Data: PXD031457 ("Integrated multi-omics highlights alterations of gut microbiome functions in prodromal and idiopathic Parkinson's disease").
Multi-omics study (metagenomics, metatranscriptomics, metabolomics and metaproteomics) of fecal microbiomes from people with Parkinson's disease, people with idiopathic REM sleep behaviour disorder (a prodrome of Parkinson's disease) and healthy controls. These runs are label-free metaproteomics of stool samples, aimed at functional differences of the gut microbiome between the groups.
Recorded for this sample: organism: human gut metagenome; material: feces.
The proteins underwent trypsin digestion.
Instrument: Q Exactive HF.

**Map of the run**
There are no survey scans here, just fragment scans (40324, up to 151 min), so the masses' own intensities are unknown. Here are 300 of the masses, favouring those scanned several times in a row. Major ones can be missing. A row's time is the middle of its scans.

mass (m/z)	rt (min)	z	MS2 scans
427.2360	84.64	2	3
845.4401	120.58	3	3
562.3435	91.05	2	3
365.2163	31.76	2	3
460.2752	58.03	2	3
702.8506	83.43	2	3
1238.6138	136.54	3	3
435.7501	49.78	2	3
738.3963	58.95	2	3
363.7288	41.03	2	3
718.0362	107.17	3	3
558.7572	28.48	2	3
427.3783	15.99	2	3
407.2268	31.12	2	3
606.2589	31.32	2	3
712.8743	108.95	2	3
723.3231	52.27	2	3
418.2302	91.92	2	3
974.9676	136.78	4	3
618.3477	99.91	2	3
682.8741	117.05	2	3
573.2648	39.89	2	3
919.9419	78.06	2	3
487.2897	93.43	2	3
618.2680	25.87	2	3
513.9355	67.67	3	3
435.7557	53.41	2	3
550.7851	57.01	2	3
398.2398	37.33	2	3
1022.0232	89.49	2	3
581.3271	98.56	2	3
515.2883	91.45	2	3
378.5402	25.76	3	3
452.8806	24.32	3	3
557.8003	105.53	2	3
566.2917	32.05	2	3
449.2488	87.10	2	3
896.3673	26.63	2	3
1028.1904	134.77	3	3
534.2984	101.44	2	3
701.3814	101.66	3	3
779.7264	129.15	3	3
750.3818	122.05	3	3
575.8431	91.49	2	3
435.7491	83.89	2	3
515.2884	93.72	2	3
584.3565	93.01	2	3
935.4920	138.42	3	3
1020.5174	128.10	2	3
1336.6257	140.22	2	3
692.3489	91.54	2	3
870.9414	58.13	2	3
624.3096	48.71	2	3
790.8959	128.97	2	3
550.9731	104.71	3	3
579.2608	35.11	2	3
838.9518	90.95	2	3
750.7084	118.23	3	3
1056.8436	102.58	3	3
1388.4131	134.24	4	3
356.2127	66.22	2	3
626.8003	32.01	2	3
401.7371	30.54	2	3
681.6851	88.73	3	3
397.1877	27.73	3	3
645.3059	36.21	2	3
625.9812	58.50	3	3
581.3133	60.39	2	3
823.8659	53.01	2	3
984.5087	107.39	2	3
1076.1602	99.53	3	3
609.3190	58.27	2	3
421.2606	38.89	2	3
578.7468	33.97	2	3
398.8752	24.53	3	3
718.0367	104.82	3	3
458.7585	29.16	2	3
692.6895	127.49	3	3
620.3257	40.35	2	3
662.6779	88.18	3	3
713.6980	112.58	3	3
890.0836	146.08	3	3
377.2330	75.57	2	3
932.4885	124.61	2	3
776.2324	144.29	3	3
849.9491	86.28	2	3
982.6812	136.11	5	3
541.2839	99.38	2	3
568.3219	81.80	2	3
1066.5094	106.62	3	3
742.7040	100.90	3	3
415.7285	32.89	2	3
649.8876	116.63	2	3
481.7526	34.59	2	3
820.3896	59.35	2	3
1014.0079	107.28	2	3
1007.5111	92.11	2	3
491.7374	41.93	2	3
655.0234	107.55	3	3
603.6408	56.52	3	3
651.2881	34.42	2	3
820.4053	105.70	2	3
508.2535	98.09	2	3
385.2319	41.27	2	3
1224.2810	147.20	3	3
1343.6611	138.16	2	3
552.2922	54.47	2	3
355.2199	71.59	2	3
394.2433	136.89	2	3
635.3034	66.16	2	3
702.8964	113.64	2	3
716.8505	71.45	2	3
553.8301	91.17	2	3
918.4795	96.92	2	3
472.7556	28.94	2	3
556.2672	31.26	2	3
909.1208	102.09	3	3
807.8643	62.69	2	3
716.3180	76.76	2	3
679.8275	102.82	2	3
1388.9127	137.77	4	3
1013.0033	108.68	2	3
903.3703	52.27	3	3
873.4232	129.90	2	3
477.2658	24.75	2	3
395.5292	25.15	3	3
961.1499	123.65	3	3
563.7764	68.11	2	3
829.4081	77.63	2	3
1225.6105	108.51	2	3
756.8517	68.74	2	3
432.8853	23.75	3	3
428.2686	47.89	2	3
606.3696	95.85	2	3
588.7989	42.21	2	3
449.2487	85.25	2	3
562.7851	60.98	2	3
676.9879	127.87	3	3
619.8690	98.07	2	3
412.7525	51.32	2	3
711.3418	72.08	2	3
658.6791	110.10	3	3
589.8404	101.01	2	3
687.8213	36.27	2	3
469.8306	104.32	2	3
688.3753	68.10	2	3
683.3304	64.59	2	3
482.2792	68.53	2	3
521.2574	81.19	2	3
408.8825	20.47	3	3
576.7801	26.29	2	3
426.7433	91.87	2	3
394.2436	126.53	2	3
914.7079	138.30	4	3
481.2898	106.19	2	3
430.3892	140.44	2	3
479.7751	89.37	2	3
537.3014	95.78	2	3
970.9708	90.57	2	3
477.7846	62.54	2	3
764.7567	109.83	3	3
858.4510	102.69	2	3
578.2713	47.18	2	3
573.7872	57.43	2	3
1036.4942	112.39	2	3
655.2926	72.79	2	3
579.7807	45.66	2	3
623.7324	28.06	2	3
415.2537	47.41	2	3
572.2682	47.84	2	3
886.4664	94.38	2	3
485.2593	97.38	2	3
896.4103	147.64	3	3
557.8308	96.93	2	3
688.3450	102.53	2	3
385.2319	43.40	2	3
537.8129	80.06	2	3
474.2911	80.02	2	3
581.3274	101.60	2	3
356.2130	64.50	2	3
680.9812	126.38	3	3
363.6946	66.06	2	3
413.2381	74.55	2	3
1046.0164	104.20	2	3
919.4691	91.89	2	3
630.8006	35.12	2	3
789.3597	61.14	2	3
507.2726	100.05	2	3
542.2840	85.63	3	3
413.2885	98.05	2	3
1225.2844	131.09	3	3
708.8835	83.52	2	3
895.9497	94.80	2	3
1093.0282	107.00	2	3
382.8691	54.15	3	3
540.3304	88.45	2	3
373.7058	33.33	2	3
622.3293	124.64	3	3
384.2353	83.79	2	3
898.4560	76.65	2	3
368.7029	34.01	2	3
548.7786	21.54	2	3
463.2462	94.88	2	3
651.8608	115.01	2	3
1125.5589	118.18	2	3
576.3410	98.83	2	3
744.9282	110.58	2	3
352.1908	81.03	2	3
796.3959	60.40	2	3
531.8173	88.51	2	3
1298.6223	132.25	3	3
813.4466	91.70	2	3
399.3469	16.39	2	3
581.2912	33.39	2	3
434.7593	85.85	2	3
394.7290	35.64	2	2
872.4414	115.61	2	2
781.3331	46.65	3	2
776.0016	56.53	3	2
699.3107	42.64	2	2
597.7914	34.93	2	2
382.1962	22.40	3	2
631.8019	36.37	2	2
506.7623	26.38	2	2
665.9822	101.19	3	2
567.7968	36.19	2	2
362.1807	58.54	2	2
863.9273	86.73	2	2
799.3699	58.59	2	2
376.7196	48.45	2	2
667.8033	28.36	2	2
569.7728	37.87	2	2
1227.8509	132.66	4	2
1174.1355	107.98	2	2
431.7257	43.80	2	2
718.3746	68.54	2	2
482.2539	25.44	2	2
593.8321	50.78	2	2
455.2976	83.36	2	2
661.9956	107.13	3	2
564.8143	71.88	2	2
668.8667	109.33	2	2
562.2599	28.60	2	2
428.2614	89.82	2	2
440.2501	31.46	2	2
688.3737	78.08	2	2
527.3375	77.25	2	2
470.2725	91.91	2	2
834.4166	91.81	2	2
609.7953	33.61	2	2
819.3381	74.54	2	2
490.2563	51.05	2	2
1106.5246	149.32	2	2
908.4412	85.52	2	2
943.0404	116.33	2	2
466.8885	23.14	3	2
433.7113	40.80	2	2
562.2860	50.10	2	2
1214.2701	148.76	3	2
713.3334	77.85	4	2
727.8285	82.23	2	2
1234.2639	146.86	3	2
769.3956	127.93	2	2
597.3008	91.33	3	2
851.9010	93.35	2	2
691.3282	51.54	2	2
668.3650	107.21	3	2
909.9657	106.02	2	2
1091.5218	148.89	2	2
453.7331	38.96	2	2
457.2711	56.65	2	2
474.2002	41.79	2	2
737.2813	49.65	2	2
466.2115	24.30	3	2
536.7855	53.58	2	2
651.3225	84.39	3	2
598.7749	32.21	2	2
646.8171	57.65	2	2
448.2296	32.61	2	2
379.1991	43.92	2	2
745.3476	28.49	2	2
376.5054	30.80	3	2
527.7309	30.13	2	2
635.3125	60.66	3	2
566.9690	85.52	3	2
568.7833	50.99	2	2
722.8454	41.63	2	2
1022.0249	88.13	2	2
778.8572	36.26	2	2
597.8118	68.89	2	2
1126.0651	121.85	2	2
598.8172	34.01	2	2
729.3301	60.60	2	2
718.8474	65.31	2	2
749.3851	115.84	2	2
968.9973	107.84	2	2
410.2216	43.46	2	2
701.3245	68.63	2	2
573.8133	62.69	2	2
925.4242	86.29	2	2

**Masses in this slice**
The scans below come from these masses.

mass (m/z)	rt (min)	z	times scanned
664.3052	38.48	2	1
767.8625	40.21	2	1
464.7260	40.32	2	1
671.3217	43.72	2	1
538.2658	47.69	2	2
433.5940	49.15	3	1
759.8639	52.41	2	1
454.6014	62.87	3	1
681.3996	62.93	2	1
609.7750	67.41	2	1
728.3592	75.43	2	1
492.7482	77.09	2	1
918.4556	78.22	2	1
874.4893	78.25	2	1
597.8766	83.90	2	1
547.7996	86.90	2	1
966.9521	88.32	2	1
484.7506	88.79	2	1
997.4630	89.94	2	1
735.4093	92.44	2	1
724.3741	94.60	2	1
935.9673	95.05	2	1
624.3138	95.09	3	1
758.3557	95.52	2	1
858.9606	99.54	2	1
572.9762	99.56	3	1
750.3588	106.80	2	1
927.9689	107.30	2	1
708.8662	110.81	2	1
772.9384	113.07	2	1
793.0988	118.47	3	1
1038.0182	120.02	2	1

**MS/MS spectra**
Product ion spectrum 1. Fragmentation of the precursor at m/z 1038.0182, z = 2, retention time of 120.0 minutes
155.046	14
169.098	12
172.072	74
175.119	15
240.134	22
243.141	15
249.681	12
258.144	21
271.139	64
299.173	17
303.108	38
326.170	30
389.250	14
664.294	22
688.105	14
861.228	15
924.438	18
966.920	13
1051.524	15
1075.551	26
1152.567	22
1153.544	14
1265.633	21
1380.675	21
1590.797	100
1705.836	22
Explained peaks: 175.119 -> y1 +R | 389.250 -> y3 +TL | 924.438 -> y8 | 1152.567 -> y10 +VE | 1265.633 -> y11 +I | 1380.675 -> y12 +D | 1590.797 -> y14 +PL | 1705.836 -> y15 +D | 172.072 -> b2 +GN | 271.139 -> b3 +V | 155.046 -> b2-NH3 | 243.141 -> a3 | 326.170 -> internal DPL
Putative peptide: GNVVDPLDIVEEYGADTLR
Chance of being right: 99%

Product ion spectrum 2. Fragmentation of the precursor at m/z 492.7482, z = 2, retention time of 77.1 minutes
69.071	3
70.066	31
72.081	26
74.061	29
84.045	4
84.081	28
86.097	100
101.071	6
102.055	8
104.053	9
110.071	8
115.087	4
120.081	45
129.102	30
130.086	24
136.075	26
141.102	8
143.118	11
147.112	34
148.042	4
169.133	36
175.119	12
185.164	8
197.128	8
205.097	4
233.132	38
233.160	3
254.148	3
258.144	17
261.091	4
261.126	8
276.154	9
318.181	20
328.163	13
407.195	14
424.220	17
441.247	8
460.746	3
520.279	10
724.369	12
Explained peaks: 147.112 -> y1 +K | 276.154 -> y2 +E | 407.195 -> y3 +M | 520.279 -> y4 +L | 724.369 -> y6 +GF | 261.126 -> b2 +M[Oxidation]L | 129.102 -> y1-H2O | 130.086 -> y1-NH3 | 258.144 -> y2-H2O | 197.128 -> b2-CH4SO | 254.148 -> b3-CH4SO | 233.132 -> a2 | 460.746 -> parent-CH4SO 2+ | 205.097 -> internal GF | 261.091 -> internal ME | 318.181 -> internal LGF | 84.045 -> immonium E-H2O | 84.081 -> immonium K-NH3 | 86.097 -> immonium L/I | 102.055 -> immonium E | 104.053 -> immonium M | 120.081 -> immonium F
Putative peptide: M[Oxidation]LGFLMEK
Chance of being right: 99%

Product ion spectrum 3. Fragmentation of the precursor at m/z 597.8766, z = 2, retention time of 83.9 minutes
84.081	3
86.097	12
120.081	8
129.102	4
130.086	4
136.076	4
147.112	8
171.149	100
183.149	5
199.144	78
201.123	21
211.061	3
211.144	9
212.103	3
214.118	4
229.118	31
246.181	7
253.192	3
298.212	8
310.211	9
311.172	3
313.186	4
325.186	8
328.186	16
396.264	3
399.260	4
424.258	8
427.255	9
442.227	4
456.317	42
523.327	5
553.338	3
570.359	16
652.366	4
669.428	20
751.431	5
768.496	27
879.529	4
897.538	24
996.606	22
Explained peaks: 147.112 -> y1 +K | 246.181 -> y2 +V | 456.317 -> y4 +PL | 570.359 -> y5 +N | 669.428 -> y6 +V | 768.496 -> y7 +V | 897.538 -> y8 +E | 996.606 -> y9 +V | 199.144 -> b2 +VV | 298.212 -> b3 +V | 427.255 -> b4 +E | 129.102 -> y1-H2O | 130.086 -> y1-NH3 | 553.338 -> y5-NH3 | 879.529 -> y8-H2O | 171.149 -> a2 | 399.260 -> a4 | 183.149 -> internal PL-CO | 201.123 -> internal VE-CO | 211.144 -> internal PL | 212.103 -> internal NP | 214.118 -> internal VN | 229.118 -> internal VE | 310.211 -> internal PLV | 311.172 -> internal VNP | 313.186 -> internal VVN | 325.186 -> internal NPL | 328.186 -> internal VVE | 424.258 -> internal VNPL | 442.227 -> internal EVVN | 84.081 -> immonium K-NH3 | 86.097 -> immonium L/I
Putative peptide: VVVEVVNPLVK
Chance of being right: 99%

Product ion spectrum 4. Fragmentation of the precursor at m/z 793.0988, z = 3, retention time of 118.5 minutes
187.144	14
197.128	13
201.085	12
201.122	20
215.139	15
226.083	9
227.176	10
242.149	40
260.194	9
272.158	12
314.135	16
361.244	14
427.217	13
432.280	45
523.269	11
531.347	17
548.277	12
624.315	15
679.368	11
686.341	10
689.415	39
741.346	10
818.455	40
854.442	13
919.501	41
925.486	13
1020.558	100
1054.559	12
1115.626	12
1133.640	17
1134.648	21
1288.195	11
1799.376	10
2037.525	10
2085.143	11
Explained peaks: 260.194 -> y2 +IK | 361.244 -> y3 +T | 432.280 -> y4 +A | 531.347 -> y5 +V | 689.415 -> y7 +SA | 818.455 -> y8 +E | 919.501 -> y9 +T | 1020.558 -> y10 +T | 1133.640 -> y11 +L | 272.158 -> b3 +SAL | 686.341 -> b7 | 1115.626 -> y11-H2O | 854.442 -> b9-H2O | 187.144 -> internal TL-CO | 197.128 -> internal TL-H2O | 215.139 -> internal TL | 227.176 -> internal LL | 242.149 -> internal LQ | 1134.648 -> y11 isotope
Putative peptide: SALQNATSVASTLLTTESAVATIK
Chance of being right: 90%

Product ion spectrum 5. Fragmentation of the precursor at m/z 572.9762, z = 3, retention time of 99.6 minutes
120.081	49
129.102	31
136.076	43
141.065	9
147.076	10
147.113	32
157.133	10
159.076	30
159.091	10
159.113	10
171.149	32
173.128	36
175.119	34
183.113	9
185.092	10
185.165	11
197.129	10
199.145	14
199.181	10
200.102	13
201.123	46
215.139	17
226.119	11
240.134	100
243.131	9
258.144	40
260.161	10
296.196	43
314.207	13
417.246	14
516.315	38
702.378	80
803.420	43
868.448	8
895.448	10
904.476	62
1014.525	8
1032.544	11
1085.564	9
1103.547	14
Explained peaks: 175.119 -> y1 +R | 417.246 -> y3 +LE | 516.315 -> y4 +V | 702.378 -> y6 +GE | 803.420 -> y7 +T | 904.476 -> y8 +T | 1032.544 -> y9 +Q | 1103.547 -> y10 +A | 159.076 -> b2 +AS | 258.144 -> b3 +V | 1014.525 -> y9-H2O | 1085.564 -> y10-H2O | 141.065 -> b2-H2O | 240.134 -> b3-H2O | 171.149 -> internal VV-CO | 173.128 -> internal SI-CO | 183.113 -> internal SI-H2O | 199.145 -> internal VV | 200.102 -> internal AQ | 201.123 -> internal SI | 215.139 -> internal LE-CO | 243.131 -> internal LE
Putative peptide: ASVVGSIAQTTGEVLER
Chance of being right: 99%

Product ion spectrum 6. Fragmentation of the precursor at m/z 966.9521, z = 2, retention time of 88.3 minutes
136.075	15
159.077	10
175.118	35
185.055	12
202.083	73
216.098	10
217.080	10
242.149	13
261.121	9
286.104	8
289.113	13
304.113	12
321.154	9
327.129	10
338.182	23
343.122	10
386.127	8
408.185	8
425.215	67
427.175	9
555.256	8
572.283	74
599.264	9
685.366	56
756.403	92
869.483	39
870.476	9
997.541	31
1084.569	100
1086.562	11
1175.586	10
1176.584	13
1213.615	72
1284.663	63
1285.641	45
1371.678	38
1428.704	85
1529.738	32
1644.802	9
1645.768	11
Explained peaks: 175.118 -> y1 +R | 338.182 -> y2 +Y | 425.215 -> y3 +S | 572.283 -> y4 +F | 685.366 -> y5 +L | 756.403 -> y6 +A | 869.483 -> y7 +I | 997.541 -> y8 +Q | 1084.569 -> y9 +S | 1213.615 -> y10 +E | 1284.663 -> y11 +A | 1371.678 -> y12 +S | 1428.704 -> y13 +G | 1529.738 -> y14 +T | 1644.802 -> y15 +D | 202.083 -> b2 +SN | 289.113 -> b3 +S | 321.154 -> y2-NH3 | 408.185 -> y3-NH3 | 555.256 -> y4-NH3 | 185.055 -> b2-NH3 | 386.127 -> b4-H2O | 261.121 -> a3 | 159.077 -> internal TG | 216.098 -> internal SQ | 217.080 -> internal DT | 242.149 -> internal QI | 286.104 -> internal SDT-H2O | 304.113 -> internal SDT | 136.075 -> immonium Y | 870.476 -> y7 isotope
Putative peptide: SNSDTGSAESQIALFSYR
Chance of being right: 99%

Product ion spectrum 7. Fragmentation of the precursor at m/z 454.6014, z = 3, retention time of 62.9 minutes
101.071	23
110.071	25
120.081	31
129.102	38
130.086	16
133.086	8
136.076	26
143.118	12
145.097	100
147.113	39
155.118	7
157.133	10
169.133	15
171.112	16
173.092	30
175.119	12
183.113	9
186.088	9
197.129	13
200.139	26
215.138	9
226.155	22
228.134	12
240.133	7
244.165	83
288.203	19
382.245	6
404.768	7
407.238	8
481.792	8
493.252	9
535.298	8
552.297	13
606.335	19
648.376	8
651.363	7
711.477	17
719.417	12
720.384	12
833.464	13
Explained peaks: 147.113 -> y1 +K | 244.165 -> y2 +P | 382.245 -> y7 2+ | 481.792 -> y10 2+ +AGA | 173.092 -> b2 +TA | 129.102 -> y1-H2O | 130.086 -> y1-NH3 | 226.155 -> y2-H2O | 145.097 -> a2 | 186.088 -> internal AN | 200.139 -> internal NL-CO | 228.134 -> internal NL | 407.238 -> internal HGVI | 110.071 -> immonium H
Putative peptide: TANLAGAHGVIIPK
Chance of being right: 90%

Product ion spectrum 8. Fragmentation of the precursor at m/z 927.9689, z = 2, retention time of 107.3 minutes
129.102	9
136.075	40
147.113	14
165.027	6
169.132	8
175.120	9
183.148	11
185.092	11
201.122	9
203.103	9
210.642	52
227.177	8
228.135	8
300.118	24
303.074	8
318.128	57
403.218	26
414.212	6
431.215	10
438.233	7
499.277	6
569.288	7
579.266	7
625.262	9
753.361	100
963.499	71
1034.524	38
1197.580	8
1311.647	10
Explained peaks: 147.113 -> y1 +K | 438.233 -> y4 +AGY | 569.288 -> y5 +M | 753.361 -> y7 +PS | 963.499 -> y9 +PL | 1034.524 -> y10 +A | 1197.580 -> y11 +Y | 1311.647 -> y12 +N | 203.103 -> b2 +TT | 318.128 -> b3 +D | 431.215 -> b4 +L | 129.102 -> y1-H2O | 185.092 -> b2-H2O | 300.118 -> b3-H2O | 403.218 -> a4 | 227.177 -> internal LL | 228.135 -> internal LN | 136.075 -> immonium Y
Putative peptide: TTDLLNYAPLPSMAGYK
Chance of being right: 99%

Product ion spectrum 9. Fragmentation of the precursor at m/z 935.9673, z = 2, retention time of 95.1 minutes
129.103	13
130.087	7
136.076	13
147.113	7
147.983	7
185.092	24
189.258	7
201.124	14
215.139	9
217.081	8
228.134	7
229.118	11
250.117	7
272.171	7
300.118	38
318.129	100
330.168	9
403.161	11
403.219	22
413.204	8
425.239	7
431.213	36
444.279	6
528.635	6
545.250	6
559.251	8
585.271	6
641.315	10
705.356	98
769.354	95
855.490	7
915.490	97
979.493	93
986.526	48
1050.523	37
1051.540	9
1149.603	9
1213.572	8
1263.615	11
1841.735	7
Relative to scan 8, this peptide measures about 16.00 Da heavier. Shared peaks include scan 8's b3, b4 and y1. Shifted by that mass: that scan's y5 to 585.271, y7 to 769.354, y9 to 979.493, y10 to 1050.523.
Explained peaks: 147.113 -> y1 +K | 585.271 -> y5 | 769.354 -> y7 +PS | 979.493 -> y9 +PL | 1050.523 -> y10 +A | 318.129 -> b3 +TTD | 431.213 -> b4 +L | 129.103 -> y1-H2O | 130.087 -> y1-NH3 | 705.356 -> y7-CH4SO | 915.490 -> y9-CH4SO | 986.526 -> y10-CH4SO | 1149.603 -> y11-CH4SO | 185.092 -> b2-H2O | 300.118 -> b3-H2O | 413.204 -> b4-H2O | 641.315 -> b6-NH3 | 403.219 -> a4 | 201.124 -> internal DL-CO | 217.081 -> internal TD | 228.134 -> internal LN | 229.118 -> internal DL | 330.168 -> internal TDL | 403.161 -> internal PSM[Oxidation]A | 136.076 -> immonium Y | 1051.540 -> y10 isotope
Putative peptide: TTDLLNYAPLPSM[Oxidation]AGYK
Chance of being right: 99%

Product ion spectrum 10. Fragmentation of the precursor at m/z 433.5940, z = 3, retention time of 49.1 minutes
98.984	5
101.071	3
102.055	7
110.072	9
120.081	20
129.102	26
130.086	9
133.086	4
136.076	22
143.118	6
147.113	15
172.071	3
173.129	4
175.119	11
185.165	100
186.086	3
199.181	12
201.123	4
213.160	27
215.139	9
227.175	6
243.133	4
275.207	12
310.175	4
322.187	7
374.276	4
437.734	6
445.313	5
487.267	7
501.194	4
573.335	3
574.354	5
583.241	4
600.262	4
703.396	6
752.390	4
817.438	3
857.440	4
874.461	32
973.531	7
Explained peaks: 147.113 -> y1 +K | 275.207 -> y2 +K | 374.276 -> y3 +V | 445.313 -> y4 +A | 574.354 -> y5 +E | 703.396 -> y6 +E | 817.438 -> y7 +N | 874.461 -> y8 +G | 437.734 -> y8 2+ | 973.531 -> y9 +V | 487.267 -> y9 2+ | 213.160 -> b2 +VI | 129.102 -> y1-H2O | 130.086 -> y1-NH3 | 857.440 -> y8-NH3 | 185.165 -> a2 | 172.071 -> internal GN | 199.181 -> internal IL-CO | 227.175 -> internal IL | 102.055 -> immonium E
Putative peptide: VILVGNEEAVKK
Chance of being right: 99%

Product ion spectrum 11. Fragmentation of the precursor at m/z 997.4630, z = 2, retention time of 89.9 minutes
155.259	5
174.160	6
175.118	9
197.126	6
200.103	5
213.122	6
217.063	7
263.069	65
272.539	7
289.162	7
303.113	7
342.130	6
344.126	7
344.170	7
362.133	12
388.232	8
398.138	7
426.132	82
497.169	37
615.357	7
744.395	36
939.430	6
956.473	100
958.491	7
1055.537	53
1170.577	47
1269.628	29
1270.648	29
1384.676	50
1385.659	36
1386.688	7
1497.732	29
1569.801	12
Explained peaks: 175.118 -> y1 +R | 289.162 -> y2 +N | 388.232 -> y3 +V | 615.357 -> y5 +NI | 744.395 -> y6 +E | 956.473 -> y8 +PD | 1055.537 -> y9 +V | 1170.577 -> y10 +D | 1269.628 -> y11 +V | 1384.676 -> y12 +D | 1497.732 -> y13 +I | 263.069 -> b2 +M[Oxidation]D | 426.132 -> b3 +Y | 497.169 -> b4 +A | 939.430 -> y8-NH3 | 362.133 -> b3-CH4SO | 398.138 -> a3 | 197.126 -> internal VP | 342.130 -> internal PDE | 1270.648 -> y11 isotope | 1385.659 -> y12 isotope
Putative peptide: M[Oxidation]DYAIDVDVPDENIVNR
Chance of being right: 99%

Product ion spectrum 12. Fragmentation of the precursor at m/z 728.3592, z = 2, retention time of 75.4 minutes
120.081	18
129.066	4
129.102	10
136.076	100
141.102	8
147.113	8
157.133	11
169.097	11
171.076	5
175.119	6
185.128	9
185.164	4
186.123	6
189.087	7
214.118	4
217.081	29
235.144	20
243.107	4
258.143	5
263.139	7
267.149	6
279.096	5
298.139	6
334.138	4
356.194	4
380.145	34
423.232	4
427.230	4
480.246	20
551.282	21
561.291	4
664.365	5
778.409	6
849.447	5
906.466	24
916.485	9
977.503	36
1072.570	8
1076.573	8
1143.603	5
Explained peaks: 147.113 -> y1 +K | 480.246 -> y4 +GFE | 551.282 -> y5 +A | 664.365 -> y6 +I | 778.409 -> y7 +N | 849.447 -> y8 +A | 906.466 -> y9 +G | 977.503 -> y10 +A | 1076.573 -> y11 +V | 217.081 -> b2 +TD | 380.145 -> b3 +Y | 129.102 -> y1-H2O | 258.143 -> y2-H2O | 189.087 -> a2 | 129.066 -> internal AG | 157.133 -> internal IA-CO | 185.128 -> internal IA | 235.144 -> internal YV-CO | 243.107 -> internal GAN | 263.139 -> internal YV | 279.096 -> internal DY | 334.138 -> internal GFE | 356.194 -> internal GANI | 120.081 -> immonium F | 136.076 -> immonium Y
Putative peptide: TDYVAGANIAGFEK
Chance of being right: 99%

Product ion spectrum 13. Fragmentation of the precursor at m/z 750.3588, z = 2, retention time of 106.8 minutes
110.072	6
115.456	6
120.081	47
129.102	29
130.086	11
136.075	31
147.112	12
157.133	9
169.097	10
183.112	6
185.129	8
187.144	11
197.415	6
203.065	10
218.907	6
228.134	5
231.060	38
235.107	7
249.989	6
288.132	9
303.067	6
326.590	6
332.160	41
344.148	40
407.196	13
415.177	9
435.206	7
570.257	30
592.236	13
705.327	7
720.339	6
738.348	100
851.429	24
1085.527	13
Explained peaks: 147.112 -> y1 +K | 407.196 -> y3 +ME | 570.257 -> y4 +Y | 738.348 -> y6 +PA | 851.429 -> y7 +L | 1085.527 -> y9 +SF | 231.060 -> b2 +DD | 344.148 -> b3 +I | 415.177 -> b4 +A | 129.102 -> y1-H2O | 130.086 -> y1-NH3 | 720.339 -> y6-H2O | 203.065 -> a2 | 157.133 -> internal IA-CO | 169.097 -> internal PA | 185.129 -> internal IA | 235.107 -> internal SF | 332.160 -> internal PAY | 592.236 -> internal PAYME | 120.081 -> immonium F | 136.075 -> immonium Y
Putative peptide: DDIASFLPAYMEK
Chance of being right: 99%

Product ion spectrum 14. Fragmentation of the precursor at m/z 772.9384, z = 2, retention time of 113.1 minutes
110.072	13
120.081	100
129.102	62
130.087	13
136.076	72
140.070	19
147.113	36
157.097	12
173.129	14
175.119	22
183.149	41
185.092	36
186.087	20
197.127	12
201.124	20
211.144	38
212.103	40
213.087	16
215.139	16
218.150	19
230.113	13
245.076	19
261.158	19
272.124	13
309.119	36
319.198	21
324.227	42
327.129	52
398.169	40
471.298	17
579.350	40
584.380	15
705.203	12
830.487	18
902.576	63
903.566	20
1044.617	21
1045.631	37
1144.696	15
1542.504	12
Explained peaks: 147.113 -> y1 +K | 218.150 -> y2 +A | 319.198 -> y3 +T | 579.350 -> y5 +FL | 902.576 -> y8 +PII | 230.113 -> b2 +QT | 129.102 -> y1-H2O | 130.087 -> y1-NH3 | 201.124 -> y2-NH3 | 212.103 -> b2-H2O | 213.087 -> b2-NH3 | 327.129 -> b3-NH3 | 398.169 -> b4-NH3 | 183.149 -> internal LP-CO | 186.087 -> internal NA | 197.127 -> internal LT-H2O | 211.144 -> internal LP | 215.139 -> internal LT | 261.158 -> internal IF | 324.227 -> internal LPI | 471.298 -> internal PIIF | 584.380 -> internal PIIFL | 120.081 -> immonium F | 903.566 -> y8 isotope
Putative peptide: QTNADLPIIFLTAK
Chance of being right: 90%

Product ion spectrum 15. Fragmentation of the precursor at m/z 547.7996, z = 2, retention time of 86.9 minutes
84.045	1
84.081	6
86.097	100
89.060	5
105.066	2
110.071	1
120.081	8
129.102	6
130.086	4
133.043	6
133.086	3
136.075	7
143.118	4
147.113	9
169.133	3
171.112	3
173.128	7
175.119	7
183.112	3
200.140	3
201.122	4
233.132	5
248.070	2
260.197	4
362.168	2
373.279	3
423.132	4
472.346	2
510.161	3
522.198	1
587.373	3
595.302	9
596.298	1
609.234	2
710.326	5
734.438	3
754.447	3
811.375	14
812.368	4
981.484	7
Explained peaks: 147.113 -> y1 +K | 260.197 -> y2 +L | 373.279 -> y3 +I | 472.346 -> y4 +V | 587.373 -> y5 +D | 734.438 -> y6 +F | 201.122 -> b2 +IS | 129.102 -> y1-H2O | 130.086 -> y1-NH3 | 183.112 -> b2-H2O | 173.128 -> a2 | 248.070 -> internal SC[Carbamidomethyl] | 362.168 -> internal FDV | 423.132 -> internal C[Carbamidomethyl]FD | 510.161 -> internal SC[Carbamidomethyl]FD | 522.198 -> internal C[Carbamidomethyl]FDV | 84.081 -> immonium K-NH3 | 86.097 -> immonium L/I | 120.081 -> immonium F | 133.043 -> immonium C(cam)
Putative peptide: ISC[Carbamidomethyl]FDVILK
Chance of being right: 98%

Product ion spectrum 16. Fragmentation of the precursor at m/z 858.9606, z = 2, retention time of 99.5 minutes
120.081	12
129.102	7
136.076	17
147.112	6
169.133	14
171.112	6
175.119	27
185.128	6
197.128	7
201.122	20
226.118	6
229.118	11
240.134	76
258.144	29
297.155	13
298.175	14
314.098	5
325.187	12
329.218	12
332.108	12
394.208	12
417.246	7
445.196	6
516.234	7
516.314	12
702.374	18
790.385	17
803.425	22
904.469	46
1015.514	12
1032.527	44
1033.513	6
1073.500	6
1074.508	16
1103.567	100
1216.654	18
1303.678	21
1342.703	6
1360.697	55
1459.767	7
Same neutral mass as scan 5, in a different charge state and at about the same time. Shared peaks include that scan's y1, y3, y4, y6, y7, y8, y9 and y10.
Explained peaks: 175.119 -> y1 +R | 417.246 -> y3 +LE | 516.314 -> y4 +V | 702.374 -> y6 +GE | 803.425 -> y7 +T | 904.469 -> y8 +T | 1032.527 -> y9 +Q | 1103.567 -> y10 +A | 1216.654 -> y11 +I | 1303.678 -> y12 +S | 1360.697 -> y13 +G | 1459.767 -> y14 +V | 258.144 -> b3 +ASV | 1342.703 -> y13-H2O | 240.134 -> b3-H2O | 185.128 -> internal IA | 201.122 -> internal SI | 229.118 -> internal EV | 1033.513 -> y9 isotope
Putative peptide: ASVVGSIAQTTGEVLER
Chance of being right: 99%

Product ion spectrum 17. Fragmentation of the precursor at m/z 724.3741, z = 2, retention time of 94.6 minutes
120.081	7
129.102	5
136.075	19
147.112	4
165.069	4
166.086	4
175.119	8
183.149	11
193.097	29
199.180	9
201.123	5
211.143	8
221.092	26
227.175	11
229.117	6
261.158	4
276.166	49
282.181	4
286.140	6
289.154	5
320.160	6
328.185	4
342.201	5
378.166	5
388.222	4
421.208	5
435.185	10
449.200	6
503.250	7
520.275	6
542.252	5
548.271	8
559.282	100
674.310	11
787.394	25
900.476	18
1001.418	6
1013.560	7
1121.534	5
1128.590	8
Explained peaks: 175.119 -> y1 +R | 276.166 -> y2 +T | 559.282 -> y5 +PAD | 674.310 -> y6 +D | 787.394 -> y7 +I | 900.476 -> y8 +I | 1013.560 -> y9 +L | 1128.590 -> y10 +D | 221.092 -> b2 +GY | 320.160 -> b3 +V | 435.185 -> b4 +D | 548.271 -> b5 +L | 542.252 -> y5-NH3 | 193.097 -> a2 | 520.275 -> a5 | 199.180 -> internal LI-CO | 201.123 -> internal DL-CO | 227.175 -> internal LI | 229.117 -> internal DL | 328.185 -> internal VDL | 342.201 -> internal DLI | 378.166 -> internal YVD | 136.075 -> immonium Y
Putative peptide: GYVDLIIDPADTR
Chance of being right: 99%

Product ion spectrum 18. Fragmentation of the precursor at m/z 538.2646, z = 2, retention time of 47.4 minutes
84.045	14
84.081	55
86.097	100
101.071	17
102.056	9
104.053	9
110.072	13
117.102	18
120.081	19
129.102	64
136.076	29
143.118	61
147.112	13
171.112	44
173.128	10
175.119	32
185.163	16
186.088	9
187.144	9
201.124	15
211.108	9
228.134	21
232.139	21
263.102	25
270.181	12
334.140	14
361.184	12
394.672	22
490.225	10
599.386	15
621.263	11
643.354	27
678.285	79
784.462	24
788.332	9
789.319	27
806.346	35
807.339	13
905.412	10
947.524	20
Explained peaks: 175.119 -> y1 +R | 232.139 -> y2 +G | 361.184 -> y3 +E | 490.225 -> y4 +E | 621.263 -> y5 +M | 678.285 -> y6 +G | 806.346 -> y7 +Q | 905.412 -> y8 +V | 171.112 -> b2 +GL | 270.181 -> b3 +V | 788.332 -> y7-H2O | 789.319 -> y7-NH3 | 394.672 -> y7-H2O 2+ | 143.118 -> a2 | 186.088 -> internal QG | 228.134 -> internal VQ | 84.045 -> immonium E-H2O | 86.097 -> immonium L/I | 101.071 -> immonium Q | 102.056 -> immonium E | 104.053 -> immonium M | 807.339 -> y7 isotope
Putative peptide: GLVQGMEEGR
Chance of being right: 99%

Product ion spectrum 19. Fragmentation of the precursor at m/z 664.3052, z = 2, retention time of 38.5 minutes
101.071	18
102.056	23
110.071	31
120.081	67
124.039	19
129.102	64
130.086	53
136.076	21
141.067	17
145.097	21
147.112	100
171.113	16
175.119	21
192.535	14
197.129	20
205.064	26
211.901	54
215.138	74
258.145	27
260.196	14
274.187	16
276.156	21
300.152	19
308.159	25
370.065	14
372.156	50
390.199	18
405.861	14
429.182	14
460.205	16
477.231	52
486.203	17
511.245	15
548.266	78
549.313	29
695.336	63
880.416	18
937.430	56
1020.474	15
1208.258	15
Explained peaks: no assignments
Putative peptide: no reliable match

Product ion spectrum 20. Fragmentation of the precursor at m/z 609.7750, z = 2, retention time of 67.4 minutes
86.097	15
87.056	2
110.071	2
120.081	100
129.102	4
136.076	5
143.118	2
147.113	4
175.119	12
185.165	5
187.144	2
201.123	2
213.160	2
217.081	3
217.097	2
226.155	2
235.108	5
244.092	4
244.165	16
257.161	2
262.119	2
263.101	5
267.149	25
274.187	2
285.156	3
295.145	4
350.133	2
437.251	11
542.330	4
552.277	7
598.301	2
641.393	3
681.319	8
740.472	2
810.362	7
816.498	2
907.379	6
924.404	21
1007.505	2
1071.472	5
Explained peaks: 175.119 -> y1 +R | 274.187 -> y2 +V | 437.251 -> y3 +Y | 552.277 -> y4 +D | 681.319 -> y5 +E | 810.362 -> y6 +E | 924.404 -> y7 +N | 1071.472 -> y8 +F | 295.145 -> b2 +FF | 257.161 -> y2-NH3 | 907.379 -> y7-NH3 | 267.149 -> a2 | 244.092 -> internal NE | 262.119 -> internal FN | 87.056 -> immonium N | 120.081 -> immonium F | 136.076 -> immonium Y
Putative peptide: FFNEEDYVR
Chance of being right: 99%
Probably co-isolated: FDSEVVGGAIPK, charge 2, m/z 609.82; its peaks: 147.113 -> y1 | 244.165 -> y2 | 263.101 -> b2 | 350.133 -> b3 | 542.330 -> y6 | 641.393 -> y7 | 740.472 -> y8

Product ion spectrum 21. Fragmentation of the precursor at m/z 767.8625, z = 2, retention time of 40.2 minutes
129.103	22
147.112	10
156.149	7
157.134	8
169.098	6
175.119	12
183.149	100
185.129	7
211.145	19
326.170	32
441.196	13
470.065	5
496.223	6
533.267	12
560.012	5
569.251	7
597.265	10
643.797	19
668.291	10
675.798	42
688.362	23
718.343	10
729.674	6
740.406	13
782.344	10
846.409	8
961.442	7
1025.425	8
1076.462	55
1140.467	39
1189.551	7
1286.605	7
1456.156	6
Explained peaks: 175.119 -> y1 +R | 496.223 -> y4 +SSM[Oxidation] | 597.265 -> y5 +T | 668.291 -> y6 +A | 782.344 -> y7 +N | 1025.425 -> y9 +DQ | 1140.467 -> y10 +D | 675.798 -> y12 2+ +PI | 185.129 -> b2 +IA | 533.267 -> y5-CH4SO | 718.343 -> y7-CH4SO | 846.409 -> y8-CH4SO | 961.442 -> y9-CH4SO | 1076.462 -> y10-CH4SO | 1189.551 -> y11-CH4SO | 1286.605 -> y12-CH4SO | 643.797 -> y12-CH4SO 2+ | 157.134 -> a2 | 326.170 -> internal PID | 441.196 -> internal PIDD | 569.251 -> internal PIDDQ
Putative peptide: IAPIDDQNATSSM[Oxidation]R
Chance of being right: 99%

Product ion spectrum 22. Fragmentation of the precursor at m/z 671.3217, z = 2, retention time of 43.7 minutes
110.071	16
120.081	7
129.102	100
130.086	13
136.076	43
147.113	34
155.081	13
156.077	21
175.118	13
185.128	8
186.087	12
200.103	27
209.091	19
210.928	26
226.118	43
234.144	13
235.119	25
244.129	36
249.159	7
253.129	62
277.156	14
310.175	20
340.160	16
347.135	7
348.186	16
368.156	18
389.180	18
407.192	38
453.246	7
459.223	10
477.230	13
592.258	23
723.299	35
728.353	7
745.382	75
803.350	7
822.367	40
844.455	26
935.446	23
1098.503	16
Explained peaks: 147.113 -> y1 +K | 234.144 -> y2 +S | 348.186 -> y3 +N | 477.230 -> y4 +E | 592.258 -> y5 +D | 723.299 -> y6 +M | 822.367 -> y7 +V | 935.446 -> y8 +I | 1098.503 -> y9 +Y | 244.129 -> b2 +DK | 407.192 -> b3 +Y | 310.175 -> b5 2+ +IV | 129.102 -> y1-H2O | 130.086 -> y1-NH3 | 459.223 -> y4-H2O | 226.118 -> b2-H2O | 389.180 -> b3-H2O | 249.159 -> internal YI-CO | 277.156 -> internal YI | 136.076 -> immonium Y
Putative peptide: DKYIVMDENSK
Chance of being right: 99%

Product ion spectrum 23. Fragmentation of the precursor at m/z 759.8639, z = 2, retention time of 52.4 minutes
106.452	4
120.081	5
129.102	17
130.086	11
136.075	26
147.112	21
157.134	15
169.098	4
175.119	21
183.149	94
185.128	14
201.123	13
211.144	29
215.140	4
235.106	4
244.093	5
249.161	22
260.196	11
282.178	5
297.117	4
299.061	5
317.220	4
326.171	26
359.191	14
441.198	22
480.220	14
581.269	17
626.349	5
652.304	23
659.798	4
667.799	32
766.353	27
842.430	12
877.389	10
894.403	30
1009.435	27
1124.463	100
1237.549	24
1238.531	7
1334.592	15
Relative to scan 21, this peptide measures about 16.00 Da lighter. Shared peaks include scan 21's b2 and y1. Shifted by that mass: scan 21's y4 to 480.220, y5 to 581.269, y6 to 652.304, y7 to 766.353, y9 to 1009.435.
Explained peaks: 175.119 -> y1 +R | 480.220 -> y4 +SSM | 581.269 -> y5 +T | 652.304 -> y6 +A | 766.353 -> y7 +N | 894.403 -> y8 +Q | 1009.435 -> y9 +D | 1124.463 -> y10 +D | 1237.549 -> y11 +I | 1334.592 -> y12 +P | 667.799 -> y12 2+ | 185.128 -> b2 +IA | 282.178 -> b3 +P | 877.389 -> y8-NH3 | 157.134 -> a2 | 169.098 -> internal AP | 183.149 -> internal PI-CO | 211.144 -> internal PI | 244.093 -> internal DQ | 326.171 -> internal PID | 441.198 -> internal PIDD
Putative peptide: IAPIDDQNATSSMR
Chance of being right: 99%

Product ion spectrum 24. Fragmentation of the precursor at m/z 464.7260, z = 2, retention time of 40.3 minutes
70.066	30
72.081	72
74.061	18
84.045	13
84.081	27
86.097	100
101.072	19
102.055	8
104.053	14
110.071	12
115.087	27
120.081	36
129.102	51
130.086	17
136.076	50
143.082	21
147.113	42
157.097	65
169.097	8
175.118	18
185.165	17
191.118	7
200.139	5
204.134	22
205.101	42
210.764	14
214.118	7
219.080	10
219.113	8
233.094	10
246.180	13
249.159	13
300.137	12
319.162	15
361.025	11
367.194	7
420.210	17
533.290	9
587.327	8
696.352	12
Explained peaks: 147.113 -> y1 +K | 204.134 -> y2 +G | 319.162 -> y3 +D | 420.210 -> y4 +T | 533.290 -> y5 +L | 696.352 -> y6 +Y | 233.094 -> b2 +TM | 129.102 -> y1-H2O | 130.086 -> y1-NH3 | 74.061 -> a1 | 205.101 -> a2 | 84.081 -> immonium K-NH3 | 86.097 -> immonium L/I | 104.053 -> immonium M | 136.076 -> immonium Y
Putative peptide: TMYLTDGK
Chance of being right: 99%

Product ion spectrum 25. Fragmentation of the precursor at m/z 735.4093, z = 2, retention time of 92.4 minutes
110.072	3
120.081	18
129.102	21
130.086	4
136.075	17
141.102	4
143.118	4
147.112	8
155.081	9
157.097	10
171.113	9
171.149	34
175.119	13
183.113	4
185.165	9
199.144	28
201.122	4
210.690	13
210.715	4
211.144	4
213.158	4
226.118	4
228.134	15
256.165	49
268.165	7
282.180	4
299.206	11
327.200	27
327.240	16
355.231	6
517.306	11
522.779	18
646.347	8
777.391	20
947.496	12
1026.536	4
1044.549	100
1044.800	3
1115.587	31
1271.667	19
Explained peaks: 175.119 -> y1 +R | 517.306 -> y5 | 646.347 -> y6 +E | 777.391 -> y7 +M | 947.496 -> y9 +GI | 1044.549 -> y10 +P | 522.779 -> y10 2+ | 1115.587 -> y11 +A | 1271.667 -> y13 +GV | 199.144 -> b2 +VV | 256.165 -> b3 +G | 355.231 -> b4 +V | 1026.536 -> y10-H2O | 171.149 -> a2 | 327.240 -> a4 | 129.102 -> internal VG-CO | 143.118 -> internal VA-CO | 155.081 -> internal PG | 157.097 -> internal VG | 171.113 -> internal VA | 226.118 -> internal APG | 228.134 -> internal GVA | 268.165 -> internal VAP | 327.200 -> internal VGVA
Putative peptide: VVGVAPGIMEATGLR
Chance of being right: 99%

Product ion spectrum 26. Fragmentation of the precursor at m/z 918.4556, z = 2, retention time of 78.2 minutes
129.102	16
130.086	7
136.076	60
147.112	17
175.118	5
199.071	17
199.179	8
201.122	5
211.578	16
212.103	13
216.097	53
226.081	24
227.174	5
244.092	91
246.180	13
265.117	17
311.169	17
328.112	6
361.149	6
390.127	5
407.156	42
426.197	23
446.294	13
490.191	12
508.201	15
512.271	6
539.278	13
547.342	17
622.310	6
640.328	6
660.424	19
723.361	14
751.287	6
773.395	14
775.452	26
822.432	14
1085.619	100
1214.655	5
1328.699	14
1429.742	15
Explained peaks: 147.112 -> y1 +K | 246.180 -> y2 +V | 446.294 -> y4 +TV | 547.342 -> y5 +T | 660.424 -> y6 +L | 775.452 -> y7 +D | 1085.619 -> y10 +PNV | 1214.655 -> y11 +E | 1328.699 -> y12 +N | 1429.742 -> y13 +T | 244.092 -> b2 +NE | 407.156 -> b3 +Y | 508.201 -> b4 +T | 751.287 -> b6 +NE | 129.102 -> y1-H2O | 130.086 -> y1-NH3 | 226.081 -> b2-H2O | 390.127 -> b3-NH3 | 490.191 -> b4-H2O | 216.097 -> a2 | 201.122 -> internal TV | 212.103 -> internal PN | 265.117 -> internal YT | 311.169 -> internal PNV | 426.197 -> internal PNVD | 539.278 -> internal PNVDL | 640.328 -> internal PNVDLT | 136.076 -> immonium Y
Putative peptide: NEYTNEPNVDLTTVVK
Chance of being right: 99%

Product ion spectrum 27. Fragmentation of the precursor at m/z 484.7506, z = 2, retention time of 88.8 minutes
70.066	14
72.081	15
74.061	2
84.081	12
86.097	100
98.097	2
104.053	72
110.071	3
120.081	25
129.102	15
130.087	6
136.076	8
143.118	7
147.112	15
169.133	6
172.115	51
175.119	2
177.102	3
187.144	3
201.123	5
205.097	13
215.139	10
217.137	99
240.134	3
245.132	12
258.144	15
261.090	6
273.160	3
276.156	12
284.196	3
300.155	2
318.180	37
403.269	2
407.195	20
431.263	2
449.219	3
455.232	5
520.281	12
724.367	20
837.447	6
Against scan 2, the neutral mass is about 16.00 Da lighter. The peaks in common include scan 2's y1, y2, y3, y4 and y6. Moved by the same mass: that scan's b2 to 245.132.
Explained peaks: 147.112 -> y1 +K | 276.156 -> y2 +E | 407.195 -> y3 +M | 520.281 -> y4 +L | 724.367 -> y6 +GF | 837.447 -> y7 +L | 245.132 -> b2 +ML | 449.219 -> b4 +GF | 129.102 -> y1-H2O | 130.087 -> y1-NH3 | 258.144 -> y2-H2O | 217.137 -> a2 | 177.102 -> internal GF-CO | 205.097 -> internal GF | 261.090 -> internal ME | 318.180 -> internal LGF | 431.263 -> internal LGFL | 84.081 -> immonium K-NH3 | 86.097 -> immonium L/I | 104.053 -> immonium M | 120.081 -> immonium F
Putative peptide: MLGFLMEK
Chance of being right: 99%

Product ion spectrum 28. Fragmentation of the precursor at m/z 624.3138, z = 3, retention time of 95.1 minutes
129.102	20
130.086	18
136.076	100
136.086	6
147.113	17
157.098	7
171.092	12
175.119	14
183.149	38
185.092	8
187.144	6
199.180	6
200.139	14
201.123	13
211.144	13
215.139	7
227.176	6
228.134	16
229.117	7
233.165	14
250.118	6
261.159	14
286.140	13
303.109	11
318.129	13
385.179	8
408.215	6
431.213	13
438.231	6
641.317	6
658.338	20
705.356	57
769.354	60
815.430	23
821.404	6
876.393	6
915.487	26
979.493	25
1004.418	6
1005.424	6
The same neutral mass as scan 9, in a different charge state and at about the same time. Recurring here: that scan's b3, b4, y1, y7 and y9.
Explained peaks: 147.113 -> y1 +K | 438.231 -> y4 +AGY | 769.354 -> y7 +PSM[Oxidation] | 385.179 -> y7 2+ | 979.493 -> y9 +PL | 318.129 -> b3 +TTD | 431.213 -> b4 +L | 658.338 -> b6 +LN | 821.404 -> b7 +Y | 129.102 -> y1-H2O | 130.086 -> y1-NH3 | 705.356 -> y7-CH4SO | 915.487 -> y9-CH4SO | 185.092 -> b2-H2O | 641.317 -> b6-NH3 | 183.149 -> internal PL-CO | 199.180 -> internal LL-CO | 200.139 -> internal LN-CO | 201.123 -> internal DL-CO | 211.144 -> internal PL | 227.176 -> internal LL | 228.134 -> internal LN | 229.117 -> internal DL | 136.076 -> immonium Y
Putative peptide: TTDLLNYAPLPSM[Oxidation]AGYK
Chance of being right: 99%

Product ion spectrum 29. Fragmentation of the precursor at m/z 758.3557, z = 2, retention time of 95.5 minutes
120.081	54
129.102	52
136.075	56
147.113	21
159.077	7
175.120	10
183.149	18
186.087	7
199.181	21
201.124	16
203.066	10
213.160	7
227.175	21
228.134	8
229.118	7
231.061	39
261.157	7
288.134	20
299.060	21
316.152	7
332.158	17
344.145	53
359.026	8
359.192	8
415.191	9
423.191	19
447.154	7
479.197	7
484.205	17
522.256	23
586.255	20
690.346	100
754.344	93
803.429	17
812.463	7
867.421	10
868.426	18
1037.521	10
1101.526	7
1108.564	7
Relative to scan 13, this peptide measures about 15.99 Da heavier. The peaks in common include scan 13's b2, b3 and y1. Moved by the same mass: that scan's y3 to 423.191, y4 to 586.255, y6 to 754.344, y7 to 867.421, y9 to 1101.526.
Explained peaks: 147.113 -> y1 +K | 423.191 -> y3 +M[Oxidation]E | 586.255 -> y4 +Y | 754.344 -> y6 +PA | 867.421 -> y7 +L | 1101.526 -> y9 +SF | 231.061 -> b2 +DD | 344.145 -> b3 +I | 129.102 -> y1-H2O | 359.192 -> y3-CH4SO | 522.256 -> y4-CH4SO | 690.346 -> y6-CH4SO | 803.429 -> y7-CH4SO | 1037.521 -> y9-CH4SO | 1108.564 -> y10-CH4SO | 484.205 -> b5-H2O | 203.066 -> a2 | 316.152 -> a3 | 159.077 -> internal AS | 201.124 -> internal DI-CO | 229.118 -> internal DI | 261.157 -> internal FL | 332.158 -> internal PAY | 479.197 -> internal PAYM[Oxidation] | 120.081 -> immonium F | 136.075 -> immonium Y
Putative peptide: DDIASFLPAYM[Oxidation]EK
Chance of being right: 99%

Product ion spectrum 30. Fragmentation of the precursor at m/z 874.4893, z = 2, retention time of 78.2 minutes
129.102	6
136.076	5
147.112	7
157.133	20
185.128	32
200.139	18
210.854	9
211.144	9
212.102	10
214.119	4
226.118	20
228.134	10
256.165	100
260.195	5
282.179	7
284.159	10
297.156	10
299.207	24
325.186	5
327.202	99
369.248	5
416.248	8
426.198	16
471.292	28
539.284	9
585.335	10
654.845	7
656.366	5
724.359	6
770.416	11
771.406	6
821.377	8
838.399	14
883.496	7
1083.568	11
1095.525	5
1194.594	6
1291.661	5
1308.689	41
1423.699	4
Explained peaks: 147.112 -> y1 +K | 260.195 -> y2 +I | 471.292 -> y4 +PN | 585.335 -> y5 +N | 656.366 -> y6 +A | 770.416 -> y7 +N | 883.496 -> y8 +I | 1083.568 -> y10 +AE | 1308.689 -> y12 +PQ | 654.845 -> y12 2+ | 185.128 -> b2 +AI | 256.165 -> b3 +A | 327.202 -> b4 +A | 129.102 -> y1-H2O | 1194.594 -> y11-NH3 | 1291.661 -> y12-NH3 | 157.133 -> a2 | 299.207 -> a4 | 200.139 -> internal IN-CO | 211.144 -> internal IP | 212.102 -> internal NP | 226.118 -> internal PQ | 228.134 -> internal IN | 282.179 -> internal AIP | 297.156 -> internal PQA | 325.186 -> internal PNI | 369.248 -> internal IAAI | 426.198 -> internal PQAE | 539.284 -> internal PQAEI
Putative peptide: AIAAIPQAEINANPNIK
Chance of being right: 99%

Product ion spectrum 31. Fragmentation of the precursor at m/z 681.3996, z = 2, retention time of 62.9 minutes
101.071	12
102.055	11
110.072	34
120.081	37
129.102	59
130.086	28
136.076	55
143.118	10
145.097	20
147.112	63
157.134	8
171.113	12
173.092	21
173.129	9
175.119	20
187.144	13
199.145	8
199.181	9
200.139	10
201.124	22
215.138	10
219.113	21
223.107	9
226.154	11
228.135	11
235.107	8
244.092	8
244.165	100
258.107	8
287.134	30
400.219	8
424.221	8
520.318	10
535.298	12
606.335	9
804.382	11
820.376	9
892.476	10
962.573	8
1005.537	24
The same neutral mass as scan 7, at another charge and at about the same time. The peaks in common include scan 7's b2, y1 and y2.
Explained peaks: 147.112 -> y1 +K | 244.165 -> y2 +P | 962.573 -> y10 | 173.092 -> b2 +TA | 287.134 -> b3 +N | 400.219 -> b4 +L | 892.476 -> b10 | 1005.537 -> b11 +I | 129.102 -> y1-H2O | 130.086 -> y1-NH3 | 226.154 -> y2-H2O | 145.097 -> a2 | 200.139 -> internal NL-CO | 228.135 -> internal NL | 110.072 -> immonium H
Putative peptide: TANLAGAHGVIIPK
Chance of being right: 99%

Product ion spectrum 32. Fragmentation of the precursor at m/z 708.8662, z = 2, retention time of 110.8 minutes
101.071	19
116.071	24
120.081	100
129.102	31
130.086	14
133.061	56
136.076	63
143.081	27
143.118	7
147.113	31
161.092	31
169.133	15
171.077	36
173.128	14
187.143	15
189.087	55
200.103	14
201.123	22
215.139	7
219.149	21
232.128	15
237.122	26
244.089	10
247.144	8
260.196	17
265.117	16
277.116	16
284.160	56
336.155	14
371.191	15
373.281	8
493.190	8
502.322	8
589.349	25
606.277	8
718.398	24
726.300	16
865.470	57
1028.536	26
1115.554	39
Explained peaks: 147.113 -> y1 +K | 260.196 -> y2 +L | 373.281 -> y3 +I | 502.322 -> y4 +E | 589.349 -> y5 +S | 718.398 -> y6 +E | 865.470 -> y7 +F | 1028.536 -> y8 +Y | 1115.554 -> y9 +S | 189.087 -> b2 +ST | 129.102 -> y1-H2O | 130.086 -> y1-NH3 | 171.077 -> b2-H2O | 284.160 -> b3-H2O | 371.191 -> b4-H2O | 161.092 -> a2 | 173.128 -> internal LS-CO | 187.143 -> internal TL-CO | 201.123 -> internal LS | 215.139 -> internal TL | 277.116 -> internal FE | 493.190 -> internal FESE | 120.081 -> immonium F | 136.076 -> immonium Y
Putative peptide: STLSYFESEILK
Chance of being right: 99%

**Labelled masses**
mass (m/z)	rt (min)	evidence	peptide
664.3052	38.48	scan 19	not assigned
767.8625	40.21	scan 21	IAPIDDQNATSSM[Oxidation]R
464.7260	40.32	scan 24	TMYLTDGK
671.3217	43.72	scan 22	DKYIVMDENSK
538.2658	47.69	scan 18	GLVQGMEEGR
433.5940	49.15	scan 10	VILVGNEEAVKK
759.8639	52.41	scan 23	IAPIDDQNATSSMR
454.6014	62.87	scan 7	TANLAGAHGVIIPK
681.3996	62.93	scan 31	TANLAGAHGVIIPK
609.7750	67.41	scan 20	FFNEEDYVR
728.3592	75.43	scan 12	TDYVAGANIAGFEK
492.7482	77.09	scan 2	M[Oxidation]LGFLMEK
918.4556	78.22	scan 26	NEYTNEPNVDLTTVVK
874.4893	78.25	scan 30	AIAAIPQAEINANPNIK
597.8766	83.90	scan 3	VVVEVVNPLVK
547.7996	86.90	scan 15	ISC[Carbamidomethyl]FDVILK
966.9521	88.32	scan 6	SNSDTGSAESQIALFSYR
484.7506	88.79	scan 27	MLGFLMEK
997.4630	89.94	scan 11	M[Oxidation]DYAIDVDVPDENIVNR
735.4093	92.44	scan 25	VVGVAPGIMEATGLR
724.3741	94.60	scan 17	GYVDLIIDPADTR
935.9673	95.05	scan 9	TTDLLNYAPLPSM[Oxidation]AGYK
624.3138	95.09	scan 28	TTDLLNYAPLPSM[Oxidation]AGYK
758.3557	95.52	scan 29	DDIASFLPAYM[Oxidation]EK
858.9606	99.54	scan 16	ASVVGSIAQTTGEVLER
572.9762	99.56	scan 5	ASVVGSIAQTTGEVLER
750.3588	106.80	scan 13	DDIASFLPAYMEK
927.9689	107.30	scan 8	TTDLLNYAPLPSMAGYK
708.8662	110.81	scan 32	STLSYFESEILK
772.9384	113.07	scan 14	QTNADLPIIFLTAK
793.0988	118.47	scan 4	SALQNATSVASTLLTTESAVATIK
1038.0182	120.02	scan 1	GNVVDPLDIVEEYGADTLR